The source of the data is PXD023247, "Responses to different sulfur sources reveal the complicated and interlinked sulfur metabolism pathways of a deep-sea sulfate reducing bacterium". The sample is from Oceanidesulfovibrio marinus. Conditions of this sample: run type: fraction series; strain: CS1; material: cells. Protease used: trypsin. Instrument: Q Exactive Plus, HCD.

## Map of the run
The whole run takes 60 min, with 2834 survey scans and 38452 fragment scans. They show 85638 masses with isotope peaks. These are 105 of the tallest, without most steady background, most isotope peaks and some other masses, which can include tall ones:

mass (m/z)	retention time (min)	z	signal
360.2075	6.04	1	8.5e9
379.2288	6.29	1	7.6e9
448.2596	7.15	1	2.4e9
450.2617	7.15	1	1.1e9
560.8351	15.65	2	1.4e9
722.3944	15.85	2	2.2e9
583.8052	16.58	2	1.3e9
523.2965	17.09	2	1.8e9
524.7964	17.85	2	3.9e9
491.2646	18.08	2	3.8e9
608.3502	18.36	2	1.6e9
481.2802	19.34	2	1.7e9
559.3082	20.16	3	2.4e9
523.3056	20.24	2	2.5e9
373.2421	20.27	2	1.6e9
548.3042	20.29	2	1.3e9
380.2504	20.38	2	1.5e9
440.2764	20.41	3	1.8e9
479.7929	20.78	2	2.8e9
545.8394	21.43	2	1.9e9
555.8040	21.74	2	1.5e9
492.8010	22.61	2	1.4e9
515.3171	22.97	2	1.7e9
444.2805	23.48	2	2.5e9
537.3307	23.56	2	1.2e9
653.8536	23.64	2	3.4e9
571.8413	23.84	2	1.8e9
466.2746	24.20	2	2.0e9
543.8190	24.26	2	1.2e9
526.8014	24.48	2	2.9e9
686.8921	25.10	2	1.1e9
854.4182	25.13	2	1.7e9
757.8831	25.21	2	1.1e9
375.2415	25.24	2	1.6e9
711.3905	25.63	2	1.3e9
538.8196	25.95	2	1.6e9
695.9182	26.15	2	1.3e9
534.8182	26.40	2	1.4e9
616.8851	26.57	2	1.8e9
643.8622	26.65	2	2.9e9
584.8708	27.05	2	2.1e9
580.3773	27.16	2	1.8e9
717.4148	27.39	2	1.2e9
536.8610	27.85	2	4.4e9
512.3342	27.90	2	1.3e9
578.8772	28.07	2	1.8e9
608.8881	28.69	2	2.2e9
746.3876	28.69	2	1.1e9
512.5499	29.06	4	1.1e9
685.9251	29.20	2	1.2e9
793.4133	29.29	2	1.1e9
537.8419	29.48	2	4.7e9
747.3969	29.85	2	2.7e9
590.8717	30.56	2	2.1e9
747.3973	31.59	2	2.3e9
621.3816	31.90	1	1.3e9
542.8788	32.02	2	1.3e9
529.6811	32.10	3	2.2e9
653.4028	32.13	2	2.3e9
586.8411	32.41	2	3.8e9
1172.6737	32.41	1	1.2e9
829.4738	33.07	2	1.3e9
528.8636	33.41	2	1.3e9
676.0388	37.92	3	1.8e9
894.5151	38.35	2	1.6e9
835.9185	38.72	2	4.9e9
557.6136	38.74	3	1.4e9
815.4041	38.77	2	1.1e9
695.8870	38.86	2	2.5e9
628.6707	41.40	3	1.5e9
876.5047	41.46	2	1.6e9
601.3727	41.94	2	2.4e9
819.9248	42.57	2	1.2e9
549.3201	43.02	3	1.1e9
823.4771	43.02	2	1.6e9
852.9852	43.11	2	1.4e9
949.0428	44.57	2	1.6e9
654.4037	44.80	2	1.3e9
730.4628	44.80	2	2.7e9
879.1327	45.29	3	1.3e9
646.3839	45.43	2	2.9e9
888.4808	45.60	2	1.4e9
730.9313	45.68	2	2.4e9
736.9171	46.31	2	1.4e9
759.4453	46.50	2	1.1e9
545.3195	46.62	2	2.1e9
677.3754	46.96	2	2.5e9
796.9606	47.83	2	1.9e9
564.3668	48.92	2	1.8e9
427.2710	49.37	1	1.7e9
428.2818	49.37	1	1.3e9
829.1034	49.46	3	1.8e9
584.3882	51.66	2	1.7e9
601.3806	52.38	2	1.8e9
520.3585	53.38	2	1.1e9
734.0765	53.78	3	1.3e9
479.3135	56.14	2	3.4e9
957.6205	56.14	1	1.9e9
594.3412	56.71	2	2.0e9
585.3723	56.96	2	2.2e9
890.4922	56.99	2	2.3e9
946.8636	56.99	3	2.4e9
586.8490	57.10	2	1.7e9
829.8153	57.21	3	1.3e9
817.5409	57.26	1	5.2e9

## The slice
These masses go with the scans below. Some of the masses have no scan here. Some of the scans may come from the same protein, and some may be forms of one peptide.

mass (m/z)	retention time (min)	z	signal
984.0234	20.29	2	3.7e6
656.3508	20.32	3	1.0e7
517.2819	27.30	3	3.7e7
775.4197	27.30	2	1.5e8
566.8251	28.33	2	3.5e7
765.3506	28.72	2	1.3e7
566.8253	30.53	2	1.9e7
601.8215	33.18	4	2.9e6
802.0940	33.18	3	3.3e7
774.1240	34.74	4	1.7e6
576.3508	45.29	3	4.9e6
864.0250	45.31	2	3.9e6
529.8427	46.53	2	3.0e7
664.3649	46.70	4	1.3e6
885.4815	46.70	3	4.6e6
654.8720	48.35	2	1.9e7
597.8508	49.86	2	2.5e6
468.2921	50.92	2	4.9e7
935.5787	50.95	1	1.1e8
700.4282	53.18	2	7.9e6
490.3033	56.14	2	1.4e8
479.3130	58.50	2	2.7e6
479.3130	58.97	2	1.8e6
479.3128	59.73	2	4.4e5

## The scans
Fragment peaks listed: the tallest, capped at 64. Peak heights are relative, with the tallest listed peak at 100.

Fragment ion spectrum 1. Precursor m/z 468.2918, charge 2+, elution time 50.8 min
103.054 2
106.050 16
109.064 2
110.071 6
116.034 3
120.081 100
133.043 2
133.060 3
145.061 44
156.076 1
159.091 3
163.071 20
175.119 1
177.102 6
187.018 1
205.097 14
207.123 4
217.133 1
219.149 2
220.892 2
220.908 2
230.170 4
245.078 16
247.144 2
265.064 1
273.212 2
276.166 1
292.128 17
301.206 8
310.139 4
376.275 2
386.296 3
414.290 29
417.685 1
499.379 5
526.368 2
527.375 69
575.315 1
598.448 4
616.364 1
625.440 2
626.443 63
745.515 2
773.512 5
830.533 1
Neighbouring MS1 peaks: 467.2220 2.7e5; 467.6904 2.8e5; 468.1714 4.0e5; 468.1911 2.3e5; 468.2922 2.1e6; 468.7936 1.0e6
Best match: (tmt)-ALIVFGS - 99%
What each peak is:
| m/z | ion |
|---|---|
| 106.050 | y1+ |
| 120.081 | immonium F |
| 145.061 | y2-H2O+ |
| 163.071 | y2+ |
| 177.102 | int(FG-CO) |
| 205.097 | int(FG) |
| 219.149 | int(VF-CO) |
| 230.170 | tag ion |
| 247.144 | int(VF) |
| 273.212 | a1+ |
| 292.128 | y3-H2O+ |
| 301.206 | b1+ |
| 310.139 | y3+ |
| 386.296 | a2+ |
| 414.290 | b2+ |
| 499.379 | a3+ |
| 527.375 | b3+ |
| 598.448 | a4+ |
| 626.443 | b4+ |
| 745.515 | a5+ |
| 773.512 | b5+ |
| 830.533 | b6+ |

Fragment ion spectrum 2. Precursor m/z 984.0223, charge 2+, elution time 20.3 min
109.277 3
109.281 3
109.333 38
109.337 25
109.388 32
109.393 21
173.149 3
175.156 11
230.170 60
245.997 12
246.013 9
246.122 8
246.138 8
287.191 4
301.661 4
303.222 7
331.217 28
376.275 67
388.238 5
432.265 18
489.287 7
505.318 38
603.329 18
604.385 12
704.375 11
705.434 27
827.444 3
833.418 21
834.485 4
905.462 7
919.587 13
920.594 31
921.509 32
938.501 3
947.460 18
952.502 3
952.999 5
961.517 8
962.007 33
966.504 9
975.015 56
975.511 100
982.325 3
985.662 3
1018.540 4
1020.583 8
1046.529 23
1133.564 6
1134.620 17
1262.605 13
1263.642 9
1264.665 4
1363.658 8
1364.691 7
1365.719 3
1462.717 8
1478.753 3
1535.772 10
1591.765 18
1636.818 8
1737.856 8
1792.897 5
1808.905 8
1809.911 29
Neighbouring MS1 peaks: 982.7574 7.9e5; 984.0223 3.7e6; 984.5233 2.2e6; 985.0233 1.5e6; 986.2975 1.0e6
Best match: (tmt)-TTGNTENVSETVEK(tmt) - 99%
What each peak is:
| m/z | ion |
|---|---|
| 230.170 | tag ion |
| 303.222 | a1+ |
| 331.217 | b1+ |
| 376.275 | y1+ |
| 432.265 | b2+ |
| 489.287 | b3+ |
| 505.318 | y2+ |
| 603.329 | b4+ |
| 604.385 | y3+ |
| 704.375 | b5+ |
| 705.434 | y4+ |
| 833.418 | b6+ |
| 921.509 | y6+ |
| 947.460 | b7+ |
| 975.015 | parent-H2O++ |
| 975.511 | parent-NH3++ |
| 1018.540 | a8+ |
| 1020.583 | y7+ |
| 1046.529 | b8+ |
| 1133.564 | b9+ |
| 1134.620 | y8+ |
| 1262.605 | b10+ |
| 1363.658 | b11+ |
| 1462.717 | b12+ |
| 1478.753 | y11+ |
| 1535.772 | y12+ |
| 1591.765 | b13+ |
| 1636.818 | y13+ |

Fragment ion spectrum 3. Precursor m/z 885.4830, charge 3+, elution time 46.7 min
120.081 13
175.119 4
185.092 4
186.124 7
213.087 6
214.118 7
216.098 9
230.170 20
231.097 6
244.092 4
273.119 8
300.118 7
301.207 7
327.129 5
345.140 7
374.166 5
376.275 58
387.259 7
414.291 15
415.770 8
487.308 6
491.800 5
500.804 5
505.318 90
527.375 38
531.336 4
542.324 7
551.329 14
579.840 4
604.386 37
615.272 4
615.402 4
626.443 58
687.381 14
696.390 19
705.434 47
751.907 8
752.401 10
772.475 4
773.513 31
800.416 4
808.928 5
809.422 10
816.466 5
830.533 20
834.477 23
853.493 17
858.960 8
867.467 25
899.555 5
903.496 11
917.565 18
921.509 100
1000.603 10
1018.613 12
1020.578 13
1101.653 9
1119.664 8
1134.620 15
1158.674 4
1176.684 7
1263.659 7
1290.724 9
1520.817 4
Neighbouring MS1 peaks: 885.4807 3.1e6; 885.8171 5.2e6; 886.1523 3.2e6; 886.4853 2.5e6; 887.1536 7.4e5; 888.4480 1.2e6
Relative to scan 2, this peptide measures about 687.40 Da heavier. The peaks in common include that scan's y1+, y2+, y3+, y4+, y6+, y7+ and y8+. Moved by the same mass: that scan's b1+ to 1018.613 (b8+ here), b2+ to 1119.664 (b9+ here), b3+ to 1176.684 (b10+ here), b4+ to 1290.724 (b11+ here), b6+ to 1520.817 (b13+ here).
Best match: (tmt)-ALIVFGSTTGNTENVSETVEK(tmt) - 99%
What each peak is:
| m/z | ion |
|---|---|
| 120.081 | immonium F |
| 186.124 | int(NV-CO) |
| 213.087 | int(TE-H2O) |
| 214.118 | int(NV) |
| 216.098 | int(NT) |
| 230.170 | tag ion |
| 231.097 | int(TE) |
| 244.092 | int(EN) |
| 273.119 | int(TGN) |
| 301.207 | b1+ |
| 327.129 | int(NTE-H2O) |
| 345.140 | int(NTE) |
| 374.166 | int(TTGN) |
| 376.275 | y1+ |
| 414.291 | b2+ |
| 487.308 | y2-H2O+ |
| 505.318 | y2+ |
| 527.375 | b3+ |
| 604.386 | y3+ |
| 626.443 | b4+ |
| 705.434 | y4+ |
| 773.513 | b5+ |
| 816.466 | y5-H2O+ |
| 830.533 | b6+ |
| 834.477 | y5+ |
| 899.555 | b7-H2O+ |
| 903.496 | y6-H2O+ |
| 917.565 | b7+ |
| 921.509 | y6+ |
| 1000.603 | b8-H2O+ |
| 1018.613 | b8+ |
| 1020.578 | y7+ |
| 1101.653 | b9-H2O+ |
| 1119.664 | b9+ |
| 1134.620 | y8+ |
| 1158.674 | b10-H2O+ |
| 1176.684 | b10+ |
| 1263.659 | y9+ |
| 1290.724 | b11+ |
| 1520.817 | b13+ |

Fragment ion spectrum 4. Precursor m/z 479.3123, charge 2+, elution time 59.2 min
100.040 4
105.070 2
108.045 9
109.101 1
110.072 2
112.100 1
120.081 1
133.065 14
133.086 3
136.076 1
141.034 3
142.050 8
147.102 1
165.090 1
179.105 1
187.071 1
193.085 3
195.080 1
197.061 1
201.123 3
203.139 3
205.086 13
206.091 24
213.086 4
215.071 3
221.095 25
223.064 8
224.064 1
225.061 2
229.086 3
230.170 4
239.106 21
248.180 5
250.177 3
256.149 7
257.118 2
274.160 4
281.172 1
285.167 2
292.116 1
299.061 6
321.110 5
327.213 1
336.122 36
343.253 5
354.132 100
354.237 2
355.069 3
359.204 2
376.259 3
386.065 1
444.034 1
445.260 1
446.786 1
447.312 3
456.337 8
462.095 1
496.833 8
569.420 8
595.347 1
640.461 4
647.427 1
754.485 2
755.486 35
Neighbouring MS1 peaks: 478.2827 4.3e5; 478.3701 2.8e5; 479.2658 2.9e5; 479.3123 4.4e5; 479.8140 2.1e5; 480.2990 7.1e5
Best match: (tmt)-LILADIA - 65%
What each peak is:
| m/z | ion |
|---|---|
| 203.139 | y2+ |
| 230.170 | tag ion |
| 343.253 | b1+ |
| 456.337 | b2+ |
| 569.420 | b3+ |
| 640.461 | b4+ |
| 755.486 | b5+ |

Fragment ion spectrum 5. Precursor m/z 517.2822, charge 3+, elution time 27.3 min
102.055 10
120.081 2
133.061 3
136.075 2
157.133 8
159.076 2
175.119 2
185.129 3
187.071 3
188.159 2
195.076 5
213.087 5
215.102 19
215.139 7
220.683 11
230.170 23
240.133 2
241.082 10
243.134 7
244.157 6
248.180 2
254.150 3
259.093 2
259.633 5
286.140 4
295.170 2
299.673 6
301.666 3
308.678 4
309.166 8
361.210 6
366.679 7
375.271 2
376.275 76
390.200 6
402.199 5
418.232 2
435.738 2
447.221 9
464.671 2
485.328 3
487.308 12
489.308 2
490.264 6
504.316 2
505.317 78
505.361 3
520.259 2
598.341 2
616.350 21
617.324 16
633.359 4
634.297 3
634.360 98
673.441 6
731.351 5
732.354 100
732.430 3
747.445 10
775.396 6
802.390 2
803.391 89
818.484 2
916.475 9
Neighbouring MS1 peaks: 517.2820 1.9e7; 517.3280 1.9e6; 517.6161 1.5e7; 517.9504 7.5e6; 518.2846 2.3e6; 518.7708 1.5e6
Best match: (tmt)-C(cam)GAVDAIEEK(tmt) - 99%
What each peak is:
| m/z | ion |
|---|---|
| 102.055 | immonium E |
| 157.133 | int(AI-CO) |
| 159.076 | int(DA-CO) |
| 185.129 | int(AI) |
| 187.071 | int(DA) |
| 215.102 | int(VD) |
| 215.139 | int(IE-CO) |
| 230.170 | tag ion |
| 241.082 | int(EE-H2O) |
| 243.134 | int(IE) |
| 244.157 | y2-H2O++ |
| 259.093 | int(EE) |
| 286.140 | int(AVD) |
| 308.678 | y3-H2O++ |
| 376.275 | y1+ |
| 390.200 | b1+ |
| 447.221 | b2+ |
| 487.308 | y2-H2O+ |
| 490.264 | a3+ |
| 505.317 | y2+ |
| 616.350 | y3-H2O+ |
| 617.324 | b4+ |
| 634.360 | y3+ |
| 732.354 | b5+ |
| 747.445 | y4+ |
| 775.396 | a6+ |
| 803.391 | b6+ |
| 818.484 | y5+ |
| 916.475 | b7+ |

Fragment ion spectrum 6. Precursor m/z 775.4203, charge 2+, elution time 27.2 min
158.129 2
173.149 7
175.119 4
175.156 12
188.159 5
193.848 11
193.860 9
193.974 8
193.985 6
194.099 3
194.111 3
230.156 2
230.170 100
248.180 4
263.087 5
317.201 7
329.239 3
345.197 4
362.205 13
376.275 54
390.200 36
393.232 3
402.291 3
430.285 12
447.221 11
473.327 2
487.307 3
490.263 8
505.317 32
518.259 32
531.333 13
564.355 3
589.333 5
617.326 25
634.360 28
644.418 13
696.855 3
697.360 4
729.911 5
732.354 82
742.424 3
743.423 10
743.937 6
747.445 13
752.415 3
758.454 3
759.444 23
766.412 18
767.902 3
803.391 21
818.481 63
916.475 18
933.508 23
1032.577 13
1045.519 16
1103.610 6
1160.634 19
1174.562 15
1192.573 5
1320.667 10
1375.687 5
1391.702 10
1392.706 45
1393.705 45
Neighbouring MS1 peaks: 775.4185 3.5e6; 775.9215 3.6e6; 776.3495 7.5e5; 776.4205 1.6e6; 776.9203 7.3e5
The same neutral mass as scan 5, at another charge and at about the same time. The peaks in common include that scan's b5+, b6+, b7+, y1+, y2+, y3+, y4+ and y5+.
Best match: (tmt)-C(cam)GAVDAIEEK(tmt) - 99%
What each peak is:
| m/z | ion |
|---|---|
| 230.170 | tag ion |
| 362.205 | a1+ |
| 376.275 | y1+ |
| 390.200 | b1+ |
| 447.221 | b2+ |
| 487.307 | y2-H2O+ |
| 490.263 | a3+ |
| 505.317 | y2+ |
| 518.259 | b3+ |
| 589.333 | a4+ |
| 617.326 | b4+ |
| 634.360 | y3+ |
| 732.354 | b5+ |
| 747.445 | y4+ |
| 766.412 | parent-H2O++ |
| 803.391 | b6+ |
| 818.481 | y5+ |
| 916.475 | b7+ |
| 933.508 | y6+ |
| 1032.577 | y7+ |
| 1045.519 | b8+ |
| 1103.610 | y8+ |
| 1160.634 | y9+ |
| 1174.562 | b9+ |

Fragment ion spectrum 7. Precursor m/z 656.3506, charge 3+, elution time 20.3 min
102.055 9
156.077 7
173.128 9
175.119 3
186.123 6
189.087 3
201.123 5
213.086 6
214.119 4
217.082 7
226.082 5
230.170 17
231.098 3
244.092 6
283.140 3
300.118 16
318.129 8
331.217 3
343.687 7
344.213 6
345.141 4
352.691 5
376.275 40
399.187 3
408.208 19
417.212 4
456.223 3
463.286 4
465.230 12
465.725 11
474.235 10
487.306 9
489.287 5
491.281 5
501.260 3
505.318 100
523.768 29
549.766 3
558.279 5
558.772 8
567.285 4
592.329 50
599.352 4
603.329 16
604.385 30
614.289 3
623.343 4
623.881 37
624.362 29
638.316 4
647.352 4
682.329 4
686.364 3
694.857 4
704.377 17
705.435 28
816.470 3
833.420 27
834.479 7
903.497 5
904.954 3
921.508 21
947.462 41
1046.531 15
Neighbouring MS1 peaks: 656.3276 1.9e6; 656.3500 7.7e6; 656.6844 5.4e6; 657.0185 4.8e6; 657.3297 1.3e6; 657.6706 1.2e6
The same neutral mass as scan 2, at another charge and at about the same time. The peaks in common include scan 2's b6+, b7+, b8+, y1+, y2+, y3+, y4+ and y6+.
Best match: (tmt)-TTGNTENVSETVEK(tmt) - 99%
What each peak is:
| m/z | ion |
|---|---|
| 102.055 | immonium E |
| 173.128 | int(TV-CO) |
| 186.123 | int(NV-CO) |
| 189.087 | int(SE-CO) |
| 201.123 | int(TV) |
| 213.086 | int(TE-H2O) |
| 214.119 | int(NV) |
| 217.082 | int(SE) |
| 226.082 | int(EN-H2O) |
| 230.170 | tag ion |
| 231.098 | int(TE) |
| 244.092 | int(EN) |
| 300.118 | int(SET-H2O) |
| 318.129 | int(SET) |
| 331.217 | b1+ |
| 344.213 | y4-H2O++ |
| 345.141 | int(NTE) |
| 376.275 | y1+ |
| 487.306 | y2-H2O+ |
| 489.287 | b3+ |
| 505.318 | y2+ |
| 603.329 | b4+ |
| 604.385 | y3+ |
| 686.364 | b5-H2O+ |
| 704.377 | b5+ |
| 705.435 | y4+ |
| 816.470 | y5-H2O+ |
| 833.420 | b6+ |
| 834.479 | y5+ |
| 903.497 | y6-H2O+ |
| 921.508 | y6+ |
| 947.462 | b7+ |
| 1046.531 | b8+ |

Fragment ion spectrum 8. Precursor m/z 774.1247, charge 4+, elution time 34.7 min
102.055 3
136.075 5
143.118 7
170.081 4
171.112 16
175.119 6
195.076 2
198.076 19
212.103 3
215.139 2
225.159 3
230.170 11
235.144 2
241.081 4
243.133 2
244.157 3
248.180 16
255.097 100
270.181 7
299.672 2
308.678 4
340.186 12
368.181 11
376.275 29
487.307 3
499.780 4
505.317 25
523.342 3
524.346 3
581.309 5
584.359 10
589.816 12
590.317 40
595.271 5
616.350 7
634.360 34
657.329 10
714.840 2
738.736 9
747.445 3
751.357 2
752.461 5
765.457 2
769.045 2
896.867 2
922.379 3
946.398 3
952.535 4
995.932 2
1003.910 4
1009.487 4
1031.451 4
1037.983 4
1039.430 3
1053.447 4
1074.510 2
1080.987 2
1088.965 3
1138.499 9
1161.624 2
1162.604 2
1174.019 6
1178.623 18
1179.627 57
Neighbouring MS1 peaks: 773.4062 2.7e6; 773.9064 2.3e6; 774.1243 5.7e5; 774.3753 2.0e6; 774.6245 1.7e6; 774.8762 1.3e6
Relative to scan 6, this peptide measures about 1543.64 Da heavier. Recurring here: that scan's y1+, y2+, y3+ and y4+.
Best match: (tmt)-VAVYGC(cam)GDSSYTHFC(cam)GAVDAIEEK(tmt) - 90%
What each peak is:
| m/z | ion |
|---|---|
| 102.055 | immonium E |
| 136.075 | immonium Y |
| 230.170 | tag ion |
| 244.157 | y2-H2O++ |
| 308.678 | y3-H2O++ |
| 376.275 | y1+ |
| 487.307 | y2-H2O+ |
| 505.317 | y2+ |
| 616.350 | y3-H2O+ |
| 634.360 | y3+ |
| 747.445 | y4+ |
| 995.932 | b16++ |
| 1031.451 | b17++ |
| 1080.987 | b18++ |
| 1138.499 | b19++ |
| 1174.019 | b20++ |

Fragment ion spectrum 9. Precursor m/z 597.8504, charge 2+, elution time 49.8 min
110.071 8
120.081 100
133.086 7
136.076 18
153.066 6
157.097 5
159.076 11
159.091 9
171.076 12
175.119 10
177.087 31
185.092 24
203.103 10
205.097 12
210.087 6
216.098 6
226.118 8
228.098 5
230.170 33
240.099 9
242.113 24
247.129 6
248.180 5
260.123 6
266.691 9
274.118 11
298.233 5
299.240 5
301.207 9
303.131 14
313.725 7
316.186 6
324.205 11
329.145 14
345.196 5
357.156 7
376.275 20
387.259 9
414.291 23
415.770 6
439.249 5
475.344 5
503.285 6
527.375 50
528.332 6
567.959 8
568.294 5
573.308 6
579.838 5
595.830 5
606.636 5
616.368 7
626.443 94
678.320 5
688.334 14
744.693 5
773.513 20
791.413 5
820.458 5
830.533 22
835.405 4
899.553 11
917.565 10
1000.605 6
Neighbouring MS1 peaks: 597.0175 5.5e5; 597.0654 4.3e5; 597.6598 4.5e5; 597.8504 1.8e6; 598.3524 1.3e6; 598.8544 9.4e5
Compared with scan 1, the neutral mass is about 259.12 Da heavier. Recurring here: scan 1's b1+, b2+, b3+, b4+, b5+ and b6+.
Best match: (tmt)-ALIVFGSTTG - 99%
What each peak is:
| m/z | ion |
|---|---|
| 120.081 | immonium F |
| 159.076 | y2-H2O+ |
| 177.087 | y2+ |
| 185.092 | int(TT-H2O) |
| 203.103 | int(TT) |
| 205.097 | int(FG) |
| 230.170 | tag ion |
| 260.123 | y3-H2O+ |
| 301.207 | b1+ |
| 414.291 | b2+ |
| 527.375 | b3+ |
| 626.443 | b4+ |
| 773.513 | b5+ |
| 830.533 | b6+ |
| 899.553 | b7-H2O+ |
| 917.565 | b7+ |
| 1000.605 | b8-H2O+ |

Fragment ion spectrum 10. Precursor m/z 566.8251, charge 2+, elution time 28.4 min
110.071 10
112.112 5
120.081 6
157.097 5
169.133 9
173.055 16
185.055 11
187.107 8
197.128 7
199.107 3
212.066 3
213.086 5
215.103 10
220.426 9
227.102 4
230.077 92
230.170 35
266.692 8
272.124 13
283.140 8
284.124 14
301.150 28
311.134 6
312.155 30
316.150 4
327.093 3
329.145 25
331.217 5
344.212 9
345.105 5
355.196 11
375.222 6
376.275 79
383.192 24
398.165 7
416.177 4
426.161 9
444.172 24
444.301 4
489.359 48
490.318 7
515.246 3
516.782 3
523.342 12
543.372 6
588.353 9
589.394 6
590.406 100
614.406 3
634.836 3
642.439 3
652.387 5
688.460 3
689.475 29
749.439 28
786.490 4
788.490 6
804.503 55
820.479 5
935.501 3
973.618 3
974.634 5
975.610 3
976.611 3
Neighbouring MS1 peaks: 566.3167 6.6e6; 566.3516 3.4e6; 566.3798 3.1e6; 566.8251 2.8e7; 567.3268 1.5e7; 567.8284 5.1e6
Best match: DGGVDVTLK(tmt) - 99%
What each peak is:
| m/z | ion |
|---|---|
| 157.097 | int(GV) |
| 173.055 | b2+ |
| 187.107 | int(VD-CO) |
| 212.066 | b3-H2O+ |
| 215.103 | int(VD) |
| 230.077 | b3+ |
| 230.170 | tag ion |
| 272.124 | int(GVD) |
| 301.150 | a4+ |
| 311.134 | b4-H2O+ |
| 316.150 | int(DVT) |
| 329.145 | b4+ |
| 376.275 | y1+ |
| 416.177 | a5+ |
| 426.161 | b5-H2O+ |
| 444.172 | b5+ |
| 489.359 | y2+ |
| 590.406 | y3+ |
| 689.475 | y4+ |
| 786.490 | y5-H2O+ |
| 804.503 | y5+ |

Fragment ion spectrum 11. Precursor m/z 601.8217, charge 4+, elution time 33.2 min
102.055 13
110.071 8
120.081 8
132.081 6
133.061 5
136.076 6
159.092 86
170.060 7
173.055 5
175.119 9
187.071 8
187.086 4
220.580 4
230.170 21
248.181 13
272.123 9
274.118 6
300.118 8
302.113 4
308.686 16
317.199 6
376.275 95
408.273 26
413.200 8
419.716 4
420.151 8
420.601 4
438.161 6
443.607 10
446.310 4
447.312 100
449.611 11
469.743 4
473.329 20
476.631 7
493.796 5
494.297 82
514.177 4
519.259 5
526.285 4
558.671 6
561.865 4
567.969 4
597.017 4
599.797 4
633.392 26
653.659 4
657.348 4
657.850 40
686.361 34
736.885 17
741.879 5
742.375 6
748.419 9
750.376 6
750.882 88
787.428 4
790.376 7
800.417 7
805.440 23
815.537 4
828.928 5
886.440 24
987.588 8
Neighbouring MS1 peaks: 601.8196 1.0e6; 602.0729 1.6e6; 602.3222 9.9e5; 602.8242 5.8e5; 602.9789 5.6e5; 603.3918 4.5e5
Best match: (tmt)-K(tmt)IDGDPDDGEVGDWAK(tmt) - 99%
What each peak is:
| m/z | ion |
|---|---|
| 102.055 | immonium E |
| 159.092 | immonium W |
| 173.055 | int(DG) |
| 187.071 | int(GE) |
| 230.170 | tag ion |
| 272.123 | int(VGD) |
| 274.118 | int(DW-CO) |
| 302.113 | int(DW) |
| 308.686 | y3-NH3++ |
| 317.199 | y3++ |
| 376.275 | y1+ |
| 408.273 | b3++ |
| 447.312 | y2+ |
| 494.297 | b5++ |
| 514.177 | int(PDDGE) |
| 633.392 | y3+ |
| 657.850 | b8++ |
| 686.361 | b9++ |
| 741.879 | b10-H2O++ |
| 742.375 | b10-NH3++ |
| 748.419 | y4+ |
| 750.882 | b10++ |
| 787.428 | y5-H2O+ |
| 800.417 | b11++ |
| 805.440 | y5+ |
| 815.537 | b3+ |
| 828.928 | b12++ |
| 886.440 | b13++ |
| 987.588 | b5+ |

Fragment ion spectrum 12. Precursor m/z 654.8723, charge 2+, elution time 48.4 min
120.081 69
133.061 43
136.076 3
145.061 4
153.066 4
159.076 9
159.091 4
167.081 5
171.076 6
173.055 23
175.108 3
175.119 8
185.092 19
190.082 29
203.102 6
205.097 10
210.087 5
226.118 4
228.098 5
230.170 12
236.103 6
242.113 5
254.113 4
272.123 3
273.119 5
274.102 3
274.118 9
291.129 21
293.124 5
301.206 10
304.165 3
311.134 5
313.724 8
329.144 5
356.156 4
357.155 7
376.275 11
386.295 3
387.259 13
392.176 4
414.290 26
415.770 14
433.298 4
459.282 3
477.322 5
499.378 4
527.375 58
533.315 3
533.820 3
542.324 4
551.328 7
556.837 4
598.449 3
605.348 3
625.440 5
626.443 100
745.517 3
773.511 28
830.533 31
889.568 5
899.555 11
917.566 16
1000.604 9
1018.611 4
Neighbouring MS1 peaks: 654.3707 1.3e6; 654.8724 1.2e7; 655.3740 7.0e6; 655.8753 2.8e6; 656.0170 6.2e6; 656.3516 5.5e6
Against scan 9, the neutral mass is about 114.04 Da heavier. Shared peaks include scan 9's b1+, b2+, b3+, b4+, b5+, b6+ and b7+. Moved by the same mass: that scan's y2+ to 291.129 (y3+ here).
Best match: (tmt)-ALIVFGSTTGN - 99%
What each peak is:
| m/z | ion |
|---|---|
| 120.081 | immonium F |
| 133.061 | y1+ |
| 145.061 | int(GS) |
| 159.076 | int(TG) |
| 173.055 | y2-NH3+ |
| 175.108 | int(TT-CO) |
| 185.092 | int(TT-H2O) |
| 190.082 | y2+ |
| 203.102 | int(TT) |
| 205.097 | int(FG) |
| 230.170 | tag ion |
| 273.119 | y3-H2O+ |
| 274.102 | y3-NH3+ |
| 291.129 | y3+ |
| 301.206 | b1+ |
| 304.165 | int(VFG) |
| 386.295 | a2+ |
| 392.176 | y4+ |
| 414.290 | b2+ |
| 499.378 | a3+ |
| 527.375 | b3+ |
| 598.449 | a4+ |
| 626.443 | b4+ |
| 745.517 | a5+ |
| 773.511 | b5+ |
| 830.533 | b6+ |
| 889.568 | a7+ |
| 899.555 | b7-H2O+ |
| 917.566 | b7+ |
| 1000.604 | b8-H2O+ |
| 1018.611 | b8+ |

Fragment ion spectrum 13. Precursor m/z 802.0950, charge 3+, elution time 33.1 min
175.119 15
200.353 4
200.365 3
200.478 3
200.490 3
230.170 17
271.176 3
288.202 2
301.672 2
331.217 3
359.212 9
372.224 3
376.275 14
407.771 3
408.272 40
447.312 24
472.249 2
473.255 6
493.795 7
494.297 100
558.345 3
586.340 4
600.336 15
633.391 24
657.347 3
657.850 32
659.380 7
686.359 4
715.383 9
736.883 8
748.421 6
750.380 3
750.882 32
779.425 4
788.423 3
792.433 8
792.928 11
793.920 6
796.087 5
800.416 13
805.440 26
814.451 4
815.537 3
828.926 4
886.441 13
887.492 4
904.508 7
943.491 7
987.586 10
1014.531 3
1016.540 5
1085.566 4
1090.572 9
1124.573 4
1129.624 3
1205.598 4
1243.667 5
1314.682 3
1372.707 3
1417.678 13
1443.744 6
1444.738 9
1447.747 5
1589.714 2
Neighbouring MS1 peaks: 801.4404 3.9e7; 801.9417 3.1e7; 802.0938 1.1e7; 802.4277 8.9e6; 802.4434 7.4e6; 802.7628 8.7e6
The same neutral mass as scan 11, at another charge and at about the same time. The peaks in common include scan 11's b11++, b12++, b13++, y1+, y2+, y3+, y4+ and y5+.
Best match: (tmt)-K(tmt)IDGDPDDGEVGDWAK(tmt) - 99%
What each peak is:
| m/z | ion |
|---|---|
| 230.170 | tag ion |
| 376.275 | y1+ |
| 408.272 | b3++ |
| 447.312 | y2+ |
| 494.297 | b5++ |
| 600.336 | b7++ |
| 633.391 | y3+ |
| 657.850 | b8++ |
| 686.359 | b9++ |
| 748.421 | y4+ |
| 750.882 | b10++ |
| 796.087 | parent-H2O+++ |
| 800.416 | b11++ |
| 805.440 | y5+ |
| 815.537 | b3+ |
| 828.926 | b12++ |
| 886.441 | b13++ |
| 904.508 | y6+ |
| 987.586 | b5+ |
| 1090.572 | y8+ |
| 1205.598 | y9+ |
| 1314.682 | b8+ |
| 1417.678 | y11+ |
| 1589.714 | y13+ |

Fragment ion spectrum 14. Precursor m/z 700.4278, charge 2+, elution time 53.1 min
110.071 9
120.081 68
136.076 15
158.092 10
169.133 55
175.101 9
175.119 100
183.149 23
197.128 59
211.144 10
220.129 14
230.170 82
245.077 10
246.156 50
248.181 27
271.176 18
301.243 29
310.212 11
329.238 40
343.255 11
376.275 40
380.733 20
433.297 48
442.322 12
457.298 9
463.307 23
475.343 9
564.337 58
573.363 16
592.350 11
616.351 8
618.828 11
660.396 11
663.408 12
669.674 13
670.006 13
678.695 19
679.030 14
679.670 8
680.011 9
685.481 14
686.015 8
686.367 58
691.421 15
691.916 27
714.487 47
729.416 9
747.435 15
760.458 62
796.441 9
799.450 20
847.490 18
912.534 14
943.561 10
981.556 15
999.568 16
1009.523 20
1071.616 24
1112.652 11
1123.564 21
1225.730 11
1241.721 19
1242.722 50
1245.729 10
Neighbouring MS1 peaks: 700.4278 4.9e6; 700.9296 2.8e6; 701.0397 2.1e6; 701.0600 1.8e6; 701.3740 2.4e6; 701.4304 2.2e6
Best match: (tmt)-VQNDILSLLR - 99%
What each peak is:
| m/z | ion |
|---|---|
| 158.092 | y1-NH3+ |
| 175.119 | y1+ |
| 230.170 | tag ion |
| 271.176 | y2-NH3+ |
| 301.243 | a1+ |
| 329.238 | b1+ |
| 457.298 | b2+ |
| 686.367 | b4+ |
| 691.421 | parent-H2O++ |
| 691.916 | parent-NH3++ |
| 714.487 | y6+ |
| 799.450 | b5+ |
| 912.534 | b6+ |
| 943.561 | y8+ |
| 981.556 | b7-H2O+ |
| 999.568 | b7+ |
| 1071.616 | y9+ |
| 1112.652 | b8+ |
| 1225.730 | b9+ |

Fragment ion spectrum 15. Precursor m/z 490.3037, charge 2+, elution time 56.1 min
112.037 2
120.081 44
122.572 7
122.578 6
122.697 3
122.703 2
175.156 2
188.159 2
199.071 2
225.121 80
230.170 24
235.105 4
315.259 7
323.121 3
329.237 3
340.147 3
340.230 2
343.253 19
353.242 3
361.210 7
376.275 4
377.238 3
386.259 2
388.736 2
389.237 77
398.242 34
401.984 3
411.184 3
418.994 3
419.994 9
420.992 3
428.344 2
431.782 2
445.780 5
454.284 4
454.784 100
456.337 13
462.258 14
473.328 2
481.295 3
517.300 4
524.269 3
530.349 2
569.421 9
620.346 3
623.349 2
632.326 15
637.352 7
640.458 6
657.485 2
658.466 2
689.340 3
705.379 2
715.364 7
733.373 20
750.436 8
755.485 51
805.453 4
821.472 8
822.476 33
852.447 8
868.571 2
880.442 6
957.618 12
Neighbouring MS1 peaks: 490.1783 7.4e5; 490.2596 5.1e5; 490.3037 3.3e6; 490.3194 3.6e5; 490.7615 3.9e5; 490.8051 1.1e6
Best match: unknown

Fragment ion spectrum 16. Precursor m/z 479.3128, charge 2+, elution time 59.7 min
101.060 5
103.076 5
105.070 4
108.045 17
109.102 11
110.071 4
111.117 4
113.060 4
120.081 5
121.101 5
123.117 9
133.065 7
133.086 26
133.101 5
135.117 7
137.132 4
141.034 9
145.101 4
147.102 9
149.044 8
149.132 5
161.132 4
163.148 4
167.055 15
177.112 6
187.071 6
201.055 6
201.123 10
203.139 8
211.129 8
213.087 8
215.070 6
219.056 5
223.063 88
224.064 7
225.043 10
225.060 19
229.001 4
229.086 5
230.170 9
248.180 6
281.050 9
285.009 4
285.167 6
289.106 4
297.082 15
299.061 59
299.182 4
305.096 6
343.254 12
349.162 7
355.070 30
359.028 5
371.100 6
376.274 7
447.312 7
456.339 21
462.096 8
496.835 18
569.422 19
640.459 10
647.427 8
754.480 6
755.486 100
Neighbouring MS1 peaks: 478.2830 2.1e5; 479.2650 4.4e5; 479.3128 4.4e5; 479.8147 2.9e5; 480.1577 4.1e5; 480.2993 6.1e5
Best match: (tmt)-LILADIA - 55%
What each peak is:
| m/z | ion |
|---|---|
| 203.139 | y2+ |
| 230.170 | tag ion |
| 343.254 | b1+ |
| 456.339 | b2+ |
| 569.422 | b3+ |
| 640.459 | b4+ |
| 755.486 | b5+ |

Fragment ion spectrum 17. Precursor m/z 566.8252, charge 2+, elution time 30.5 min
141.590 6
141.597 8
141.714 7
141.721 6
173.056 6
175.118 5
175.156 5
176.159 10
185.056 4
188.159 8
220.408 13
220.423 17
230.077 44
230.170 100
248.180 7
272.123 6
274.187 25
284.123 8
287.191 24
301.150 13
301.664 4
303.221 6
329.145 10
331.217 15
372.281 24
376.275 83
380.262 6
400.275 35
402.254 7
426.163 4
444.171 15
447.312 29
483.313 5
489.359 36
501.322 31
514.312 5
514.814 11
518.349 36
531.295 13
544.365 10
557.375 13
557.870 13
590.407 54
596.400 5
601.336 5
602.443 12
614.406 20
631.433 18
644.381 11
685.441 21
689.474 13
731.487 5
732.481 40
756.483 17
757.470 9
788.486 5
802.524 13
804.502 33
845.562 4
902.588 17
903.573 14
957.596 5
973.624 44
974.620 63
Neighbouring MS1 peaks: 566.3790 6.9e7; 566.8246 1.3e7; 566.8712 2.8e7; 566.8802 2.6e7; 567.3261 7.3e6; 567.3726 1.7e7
The same precursor as scan 10, but 2 min later. Recurring here: that scan's b3+, b4+, b5+, y1+, y2+, y3+, y4+ and y5+.
Best match: DGGVDVTLK(tmt) - 99%
What each peak is:
| m/z | ion |
|---|---|
| 173.056 | b2+ |
| 230.077 | b3+ |
| 230.170 | tag ion |
| 272.123 | int(GVD) |
| 301.150 | a4+ |
| 329.145 | b4+ |
| 376.275 | y1+ |
| 426.163 | b5-H2O+ |
| 444.171 | b5+ |
| 489.359 | y2+ |
| 590.407 | y3+ |
| 689.474 | y4+ |
| 804.502 | y5+ |
| 903.573 | y6+ |

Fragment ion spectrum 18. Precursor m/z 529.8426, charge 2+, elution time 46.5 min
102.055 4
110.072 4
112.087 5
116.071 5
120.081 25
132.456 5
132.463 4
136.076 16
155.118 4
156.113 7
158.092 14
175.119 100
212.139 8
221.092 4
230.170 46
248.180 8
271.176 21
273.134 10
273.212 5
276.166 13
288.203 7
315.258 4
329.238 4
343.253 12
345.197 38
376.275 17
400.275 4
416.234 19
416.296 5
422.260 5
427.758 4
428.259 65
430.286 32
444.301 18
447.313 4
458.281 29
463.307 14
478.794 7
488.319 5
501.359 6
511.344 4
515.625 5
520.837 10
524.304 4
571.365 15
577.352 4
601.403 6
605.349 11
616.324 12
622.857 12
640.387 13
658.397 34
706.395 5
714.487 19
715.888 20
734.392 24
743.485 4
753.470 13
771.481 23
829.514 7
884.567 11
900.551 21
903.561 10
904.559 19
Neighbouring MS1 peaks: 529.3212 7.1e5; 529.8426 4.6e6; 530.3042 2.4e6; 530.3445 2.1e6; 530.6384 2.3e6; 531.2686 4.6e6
Compared with scan 14, the neutral mass is about 341.17 Da lighter. Recurring here: scan 14's y1+ and y6+. Shifted by that mass: that scan's b4+ to 345.197 (b1+ here), b5+ to 458.281 (b2+ here), b6+ to 571.365 (b3+ here), b7+ to 658.397 (b4+ here), b8+ to 771.481 (b5+ here).
Best match: (tmt)-DILSLLR - 60%; else (tmt)-DLISILR - 35%
These differ only by I and L, which have the same mass.
What each peak is, taking the likeliest candidate:
| m/z | ion |
|---|---|
| 112.087 | immonium R-NH3 |
| 158.092 | y1-NH3+ |
| 175.119 | y1+ |
| 230.170 | tag ion |
| 271.176 | y2-NH3+ |
| 288.203 | y2+ |
| 345.197 | b1+ |
| 430.286 | a2+ |
| 458.281 | b2+ |
| 488.319 | y4+ |
| 520.837 | parent-H2O++ |
| 571.365 | b3+ |
| 601.403 | y5+ |
| 640.387 | b4-H2O+ |
| 658.397 | b4+ |
| 714.487 | y6+ |
| 743.485 | a5+ |
| 753.470 | b5-H2O+ |
| 771.481 | b5+ |
| 884.567 | b6+ |

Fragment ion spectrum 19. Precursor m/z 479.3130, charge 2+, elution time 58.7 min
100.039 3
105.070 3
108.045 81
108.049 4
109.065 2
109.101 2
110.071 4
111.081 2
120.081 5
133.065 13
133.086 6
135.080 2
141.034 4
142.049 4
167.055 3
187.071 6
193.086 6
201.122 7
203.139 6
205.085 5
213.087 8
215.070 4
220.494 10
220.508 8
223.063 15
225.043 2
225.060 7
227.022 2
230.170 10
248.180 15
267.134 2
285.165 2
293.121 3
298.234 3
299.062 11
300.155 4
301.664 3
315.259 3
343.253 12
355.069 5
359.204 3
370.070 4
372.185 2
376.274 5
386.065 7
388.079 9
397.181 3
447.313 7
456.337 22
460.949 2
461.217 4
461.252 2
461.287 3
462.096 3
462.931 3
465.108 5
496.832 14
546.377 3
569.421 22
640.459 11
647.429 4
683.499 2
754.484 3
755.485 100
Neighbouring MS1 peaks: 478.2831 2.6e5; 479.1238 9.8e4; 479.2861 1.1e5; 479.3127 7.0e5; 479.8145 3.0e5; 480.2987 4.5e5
Best match: (tmt)-LILADIA - 40%
What each peak is:
| m/z | ion |
|---|---|
| 203.139 | y2+ |
| 230.170 | tag ion |
| 300.155 | y3-H2O+ |
| 315.259 | a1+ |
| 343.253 | b1+ |
| 456.337 | b2+ |
| 569.421 | b3+ |
| 640.459 | b4+ |
| 755.485 | b5+ |

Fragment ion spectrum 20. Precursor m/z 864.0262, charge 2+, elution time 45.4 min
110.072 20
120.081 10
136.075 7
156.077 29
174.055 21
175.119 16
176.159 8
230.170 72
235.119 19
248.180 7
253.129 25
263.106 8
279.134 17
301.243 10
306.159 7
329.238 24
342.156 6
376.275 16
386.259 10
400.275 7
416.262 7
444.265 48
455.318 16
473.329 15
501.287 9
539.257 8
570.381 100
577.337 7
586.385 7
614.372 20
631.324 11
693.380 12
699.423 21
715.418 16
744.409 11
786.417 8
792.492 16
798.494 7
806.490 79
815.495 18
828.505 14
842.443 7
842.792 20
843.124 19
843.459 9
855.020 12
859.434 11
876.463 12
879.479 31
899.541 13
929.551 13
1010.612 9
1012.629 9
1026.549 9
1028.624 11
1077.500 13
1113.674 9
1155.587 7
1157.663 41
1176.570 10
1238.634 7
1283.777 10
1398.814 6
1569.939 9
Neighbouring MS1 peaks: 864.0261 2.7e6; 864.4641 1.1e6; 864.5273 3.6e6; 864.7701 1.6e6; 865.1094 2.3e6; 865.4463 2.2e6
Best match: (tmt)-VDGLTLTVEPK(tmt)P - 99%
What each peak is:
| m/z | ion |
|---|---|
| 230.170 | tag ion |
| 301.243 | a1+ |
| 329.238 | b1+ |
| 444.265 | b2+ |
| 455.318 | y2-H2O+ |
| 473.329 | y2+ |
| 501.287 | b3+ |
| 570.381 | y3+ |
| 614.372 | b4+ |
| 699.423 | y4+ |
| 715.418 | b5+ |
| 798.494 | y5+ |
| 806.490 | b11++ |
| 828.505 | b6+ |
| 855.020 | parent-H2O++ |
| 899.541 | y6+ |
| 929.551 | b7+ |
| 1010.612 | b8-H2O+ |
| 1012.629 | y7+ |
| 1028.624 | b8+ |
| 1113.674 | y8+ |
| 1157.663 | b9+ |
| 1283.777 | y10+ |
| 1398.814 | y11+ |

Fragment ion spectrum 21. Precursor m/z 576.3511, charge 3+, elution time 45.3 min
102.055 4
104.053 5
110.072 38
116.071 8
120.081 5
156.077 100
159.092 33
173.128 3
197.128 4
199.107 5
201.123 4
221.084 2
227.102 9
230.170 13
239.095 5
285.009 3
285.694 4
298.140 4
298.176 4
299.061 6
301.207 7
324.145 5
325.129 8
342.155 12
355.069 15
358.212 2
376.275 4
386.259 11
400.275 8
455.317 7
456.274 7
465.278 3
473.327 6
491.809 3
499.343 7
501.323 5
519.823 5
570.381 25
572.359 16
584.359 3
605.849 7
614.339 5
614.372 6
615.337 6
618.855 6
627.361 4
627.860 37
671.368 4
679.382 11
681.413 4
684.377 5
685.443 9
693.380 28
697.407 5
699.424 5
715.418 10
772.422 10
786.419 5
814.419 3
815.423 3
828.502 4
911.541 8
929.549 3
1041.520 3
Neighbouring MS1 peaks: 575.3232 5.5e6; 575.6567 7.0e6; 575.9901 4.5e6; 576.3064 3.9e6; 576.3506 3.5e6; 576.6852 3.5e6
Same neutral mass as scan 20, at another charge and at about the same time. Shared peaks include that scan's b4+, b5+, b6+, b7+, y2+, y3+ and y4+.
Best match: (tmt)-VDGLTLTVEPK(tmt)P - 90%
What each peak is:
| m/z | ion |
|---|---|
| 102.055 | immonium E |
| 116.071 | y1+ |
| 230.170 | tag ion |
| 285.694 | y3++ |
| 455.317 | y2-H2O+ |
| 473.327 | y2+ |
| 570.381 | y3+ |
| 614.372 | b4+ |
| 681.413 | y4-H2O+ |
| 697.407 | b5-H2O+ |
| 699.424 | y4+ |
| 715.418 | b5+ |
| 828.502 | b6+ |
| 911.541 | b7-H2O+ |
| 929.549 | b7+ |

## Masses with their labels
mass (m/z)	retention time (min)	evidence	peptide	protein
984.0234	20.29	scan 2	(tmt)-TTGNTENVSETVEK(tmt)	Flavodoxin (A0A6P1ZH82)
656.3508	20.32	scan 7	(tmt)-TTGNTENVSETVEK(tmt)	Flavodoxin (A0A6P1ZH82)
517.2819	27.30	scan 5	(tmt)-C(cam)GAVDAIEEK(tmt)	Flavodoxin (A0A6P1ZH82)
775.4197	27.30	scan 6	(tmt)-C(cam)GAVDAIEEK(tmt)	Flavodoxin (A0A6P1ZH82)
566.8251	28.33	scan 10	DGGVDVTLK(tmt)	Flavodoxin (A0A6P1ZH82)
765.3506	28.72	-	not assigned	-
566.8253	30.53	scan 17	DGGVDVTLK(tmt)	Flavodoxin (A0A6P1ZH82)
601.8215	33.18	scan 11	(tmt)-K(tmt)IDGDPDDGEVGDWAK(tmt)	Flavodoxin (A0A6P1ZH82)
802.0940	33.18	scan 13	(tmt)-K(tmt)IDGDPDDGEVGDWAK(tmt)	Flavodoxin (A0A6P1ZH82)
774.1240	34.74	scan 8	(tmt)-VAVYGC(cam)GDSSYTHFC(cam)GAVDAIEEK(tmt)	Flavodoxin (A0A6P1ZH82)
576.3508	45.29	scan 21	(tmt)-VDGLTLTVEPK(tmt)P	Nodulation protein NfeD (A0A6P1ZKM7)
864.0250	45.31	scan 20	(tmt)-VDGLTLTVEPK(tmt)P	Nodulation protein NfeD (A0A6P1ZKM7)
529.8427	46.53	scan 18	(tmt)-DILSLLR (I or L uncertain)	Nodulation protein NfeD (A0A6P1ZKM7)
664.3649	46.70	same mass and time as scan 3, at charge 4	(tmt)-ALIVFGSTTGNTENVSETVEK(tmt)	Flavodoxin (A0A6P1ZH82)
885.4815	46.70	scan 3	(tmt)-ALIVFGSTTGNTENVSETVEK(tmt)	Flavodoxin (A0A6P1ZH82)
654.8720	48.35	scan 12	(tmt)-ALIVFGSTTGN	Flavodoxin (A0A6P1ZH82)
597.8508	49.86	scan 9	(tmt)-ALIVFGSTTG	Flavodoxin (A0A6P1ZH82)
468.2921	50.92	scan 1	(tmt)-ALIVFGS	Flavodoxin (A0A6P1ZH82)
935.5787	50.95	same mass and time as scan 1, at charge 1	(tmt)-ALIVFGS	Flavodoxin (A0A6P1ZH82)
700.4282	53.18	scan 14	(tmt)-VQNDILSLLR	Nodulation protein NfeD (A0A6P1ZKM7)
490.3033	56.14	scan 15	not assigned	-
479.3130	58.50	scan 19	(tmt)-LILADIA (only a guess)	Flavodoxin (A0A6P1ZH82), if the peptide is right
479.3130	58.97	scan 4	(tmt)-LILADIA (uncertain)	Flavodoxin (A0A6P1ZH82), if the peptide is right
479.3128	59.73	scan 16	(tmt)-LILADIA (uncertain)	Flavodoxin (A0A6P1ZH82), if the peptide is right

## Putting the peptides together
- Scans 1, 2, 3, 5, 6, 7, 8, 9, 10, 11, 12, 13 and 17: 9 peptides of Flavodoxin (DQK91_10335, A0A6P1ZH82). These scans cover residues 4-24, 28-36, 88-111 and 125-140 of its 147 residues. Scans 4, 16 and 19 may belong here too.
- Scans 14, 18, 20 and 21: 3 peptides of Nodulation protein NfeD (DQK91_04155, A0A6P1ZKM7). These scans cover residues 138-147 and 414-425 of its 425 residues.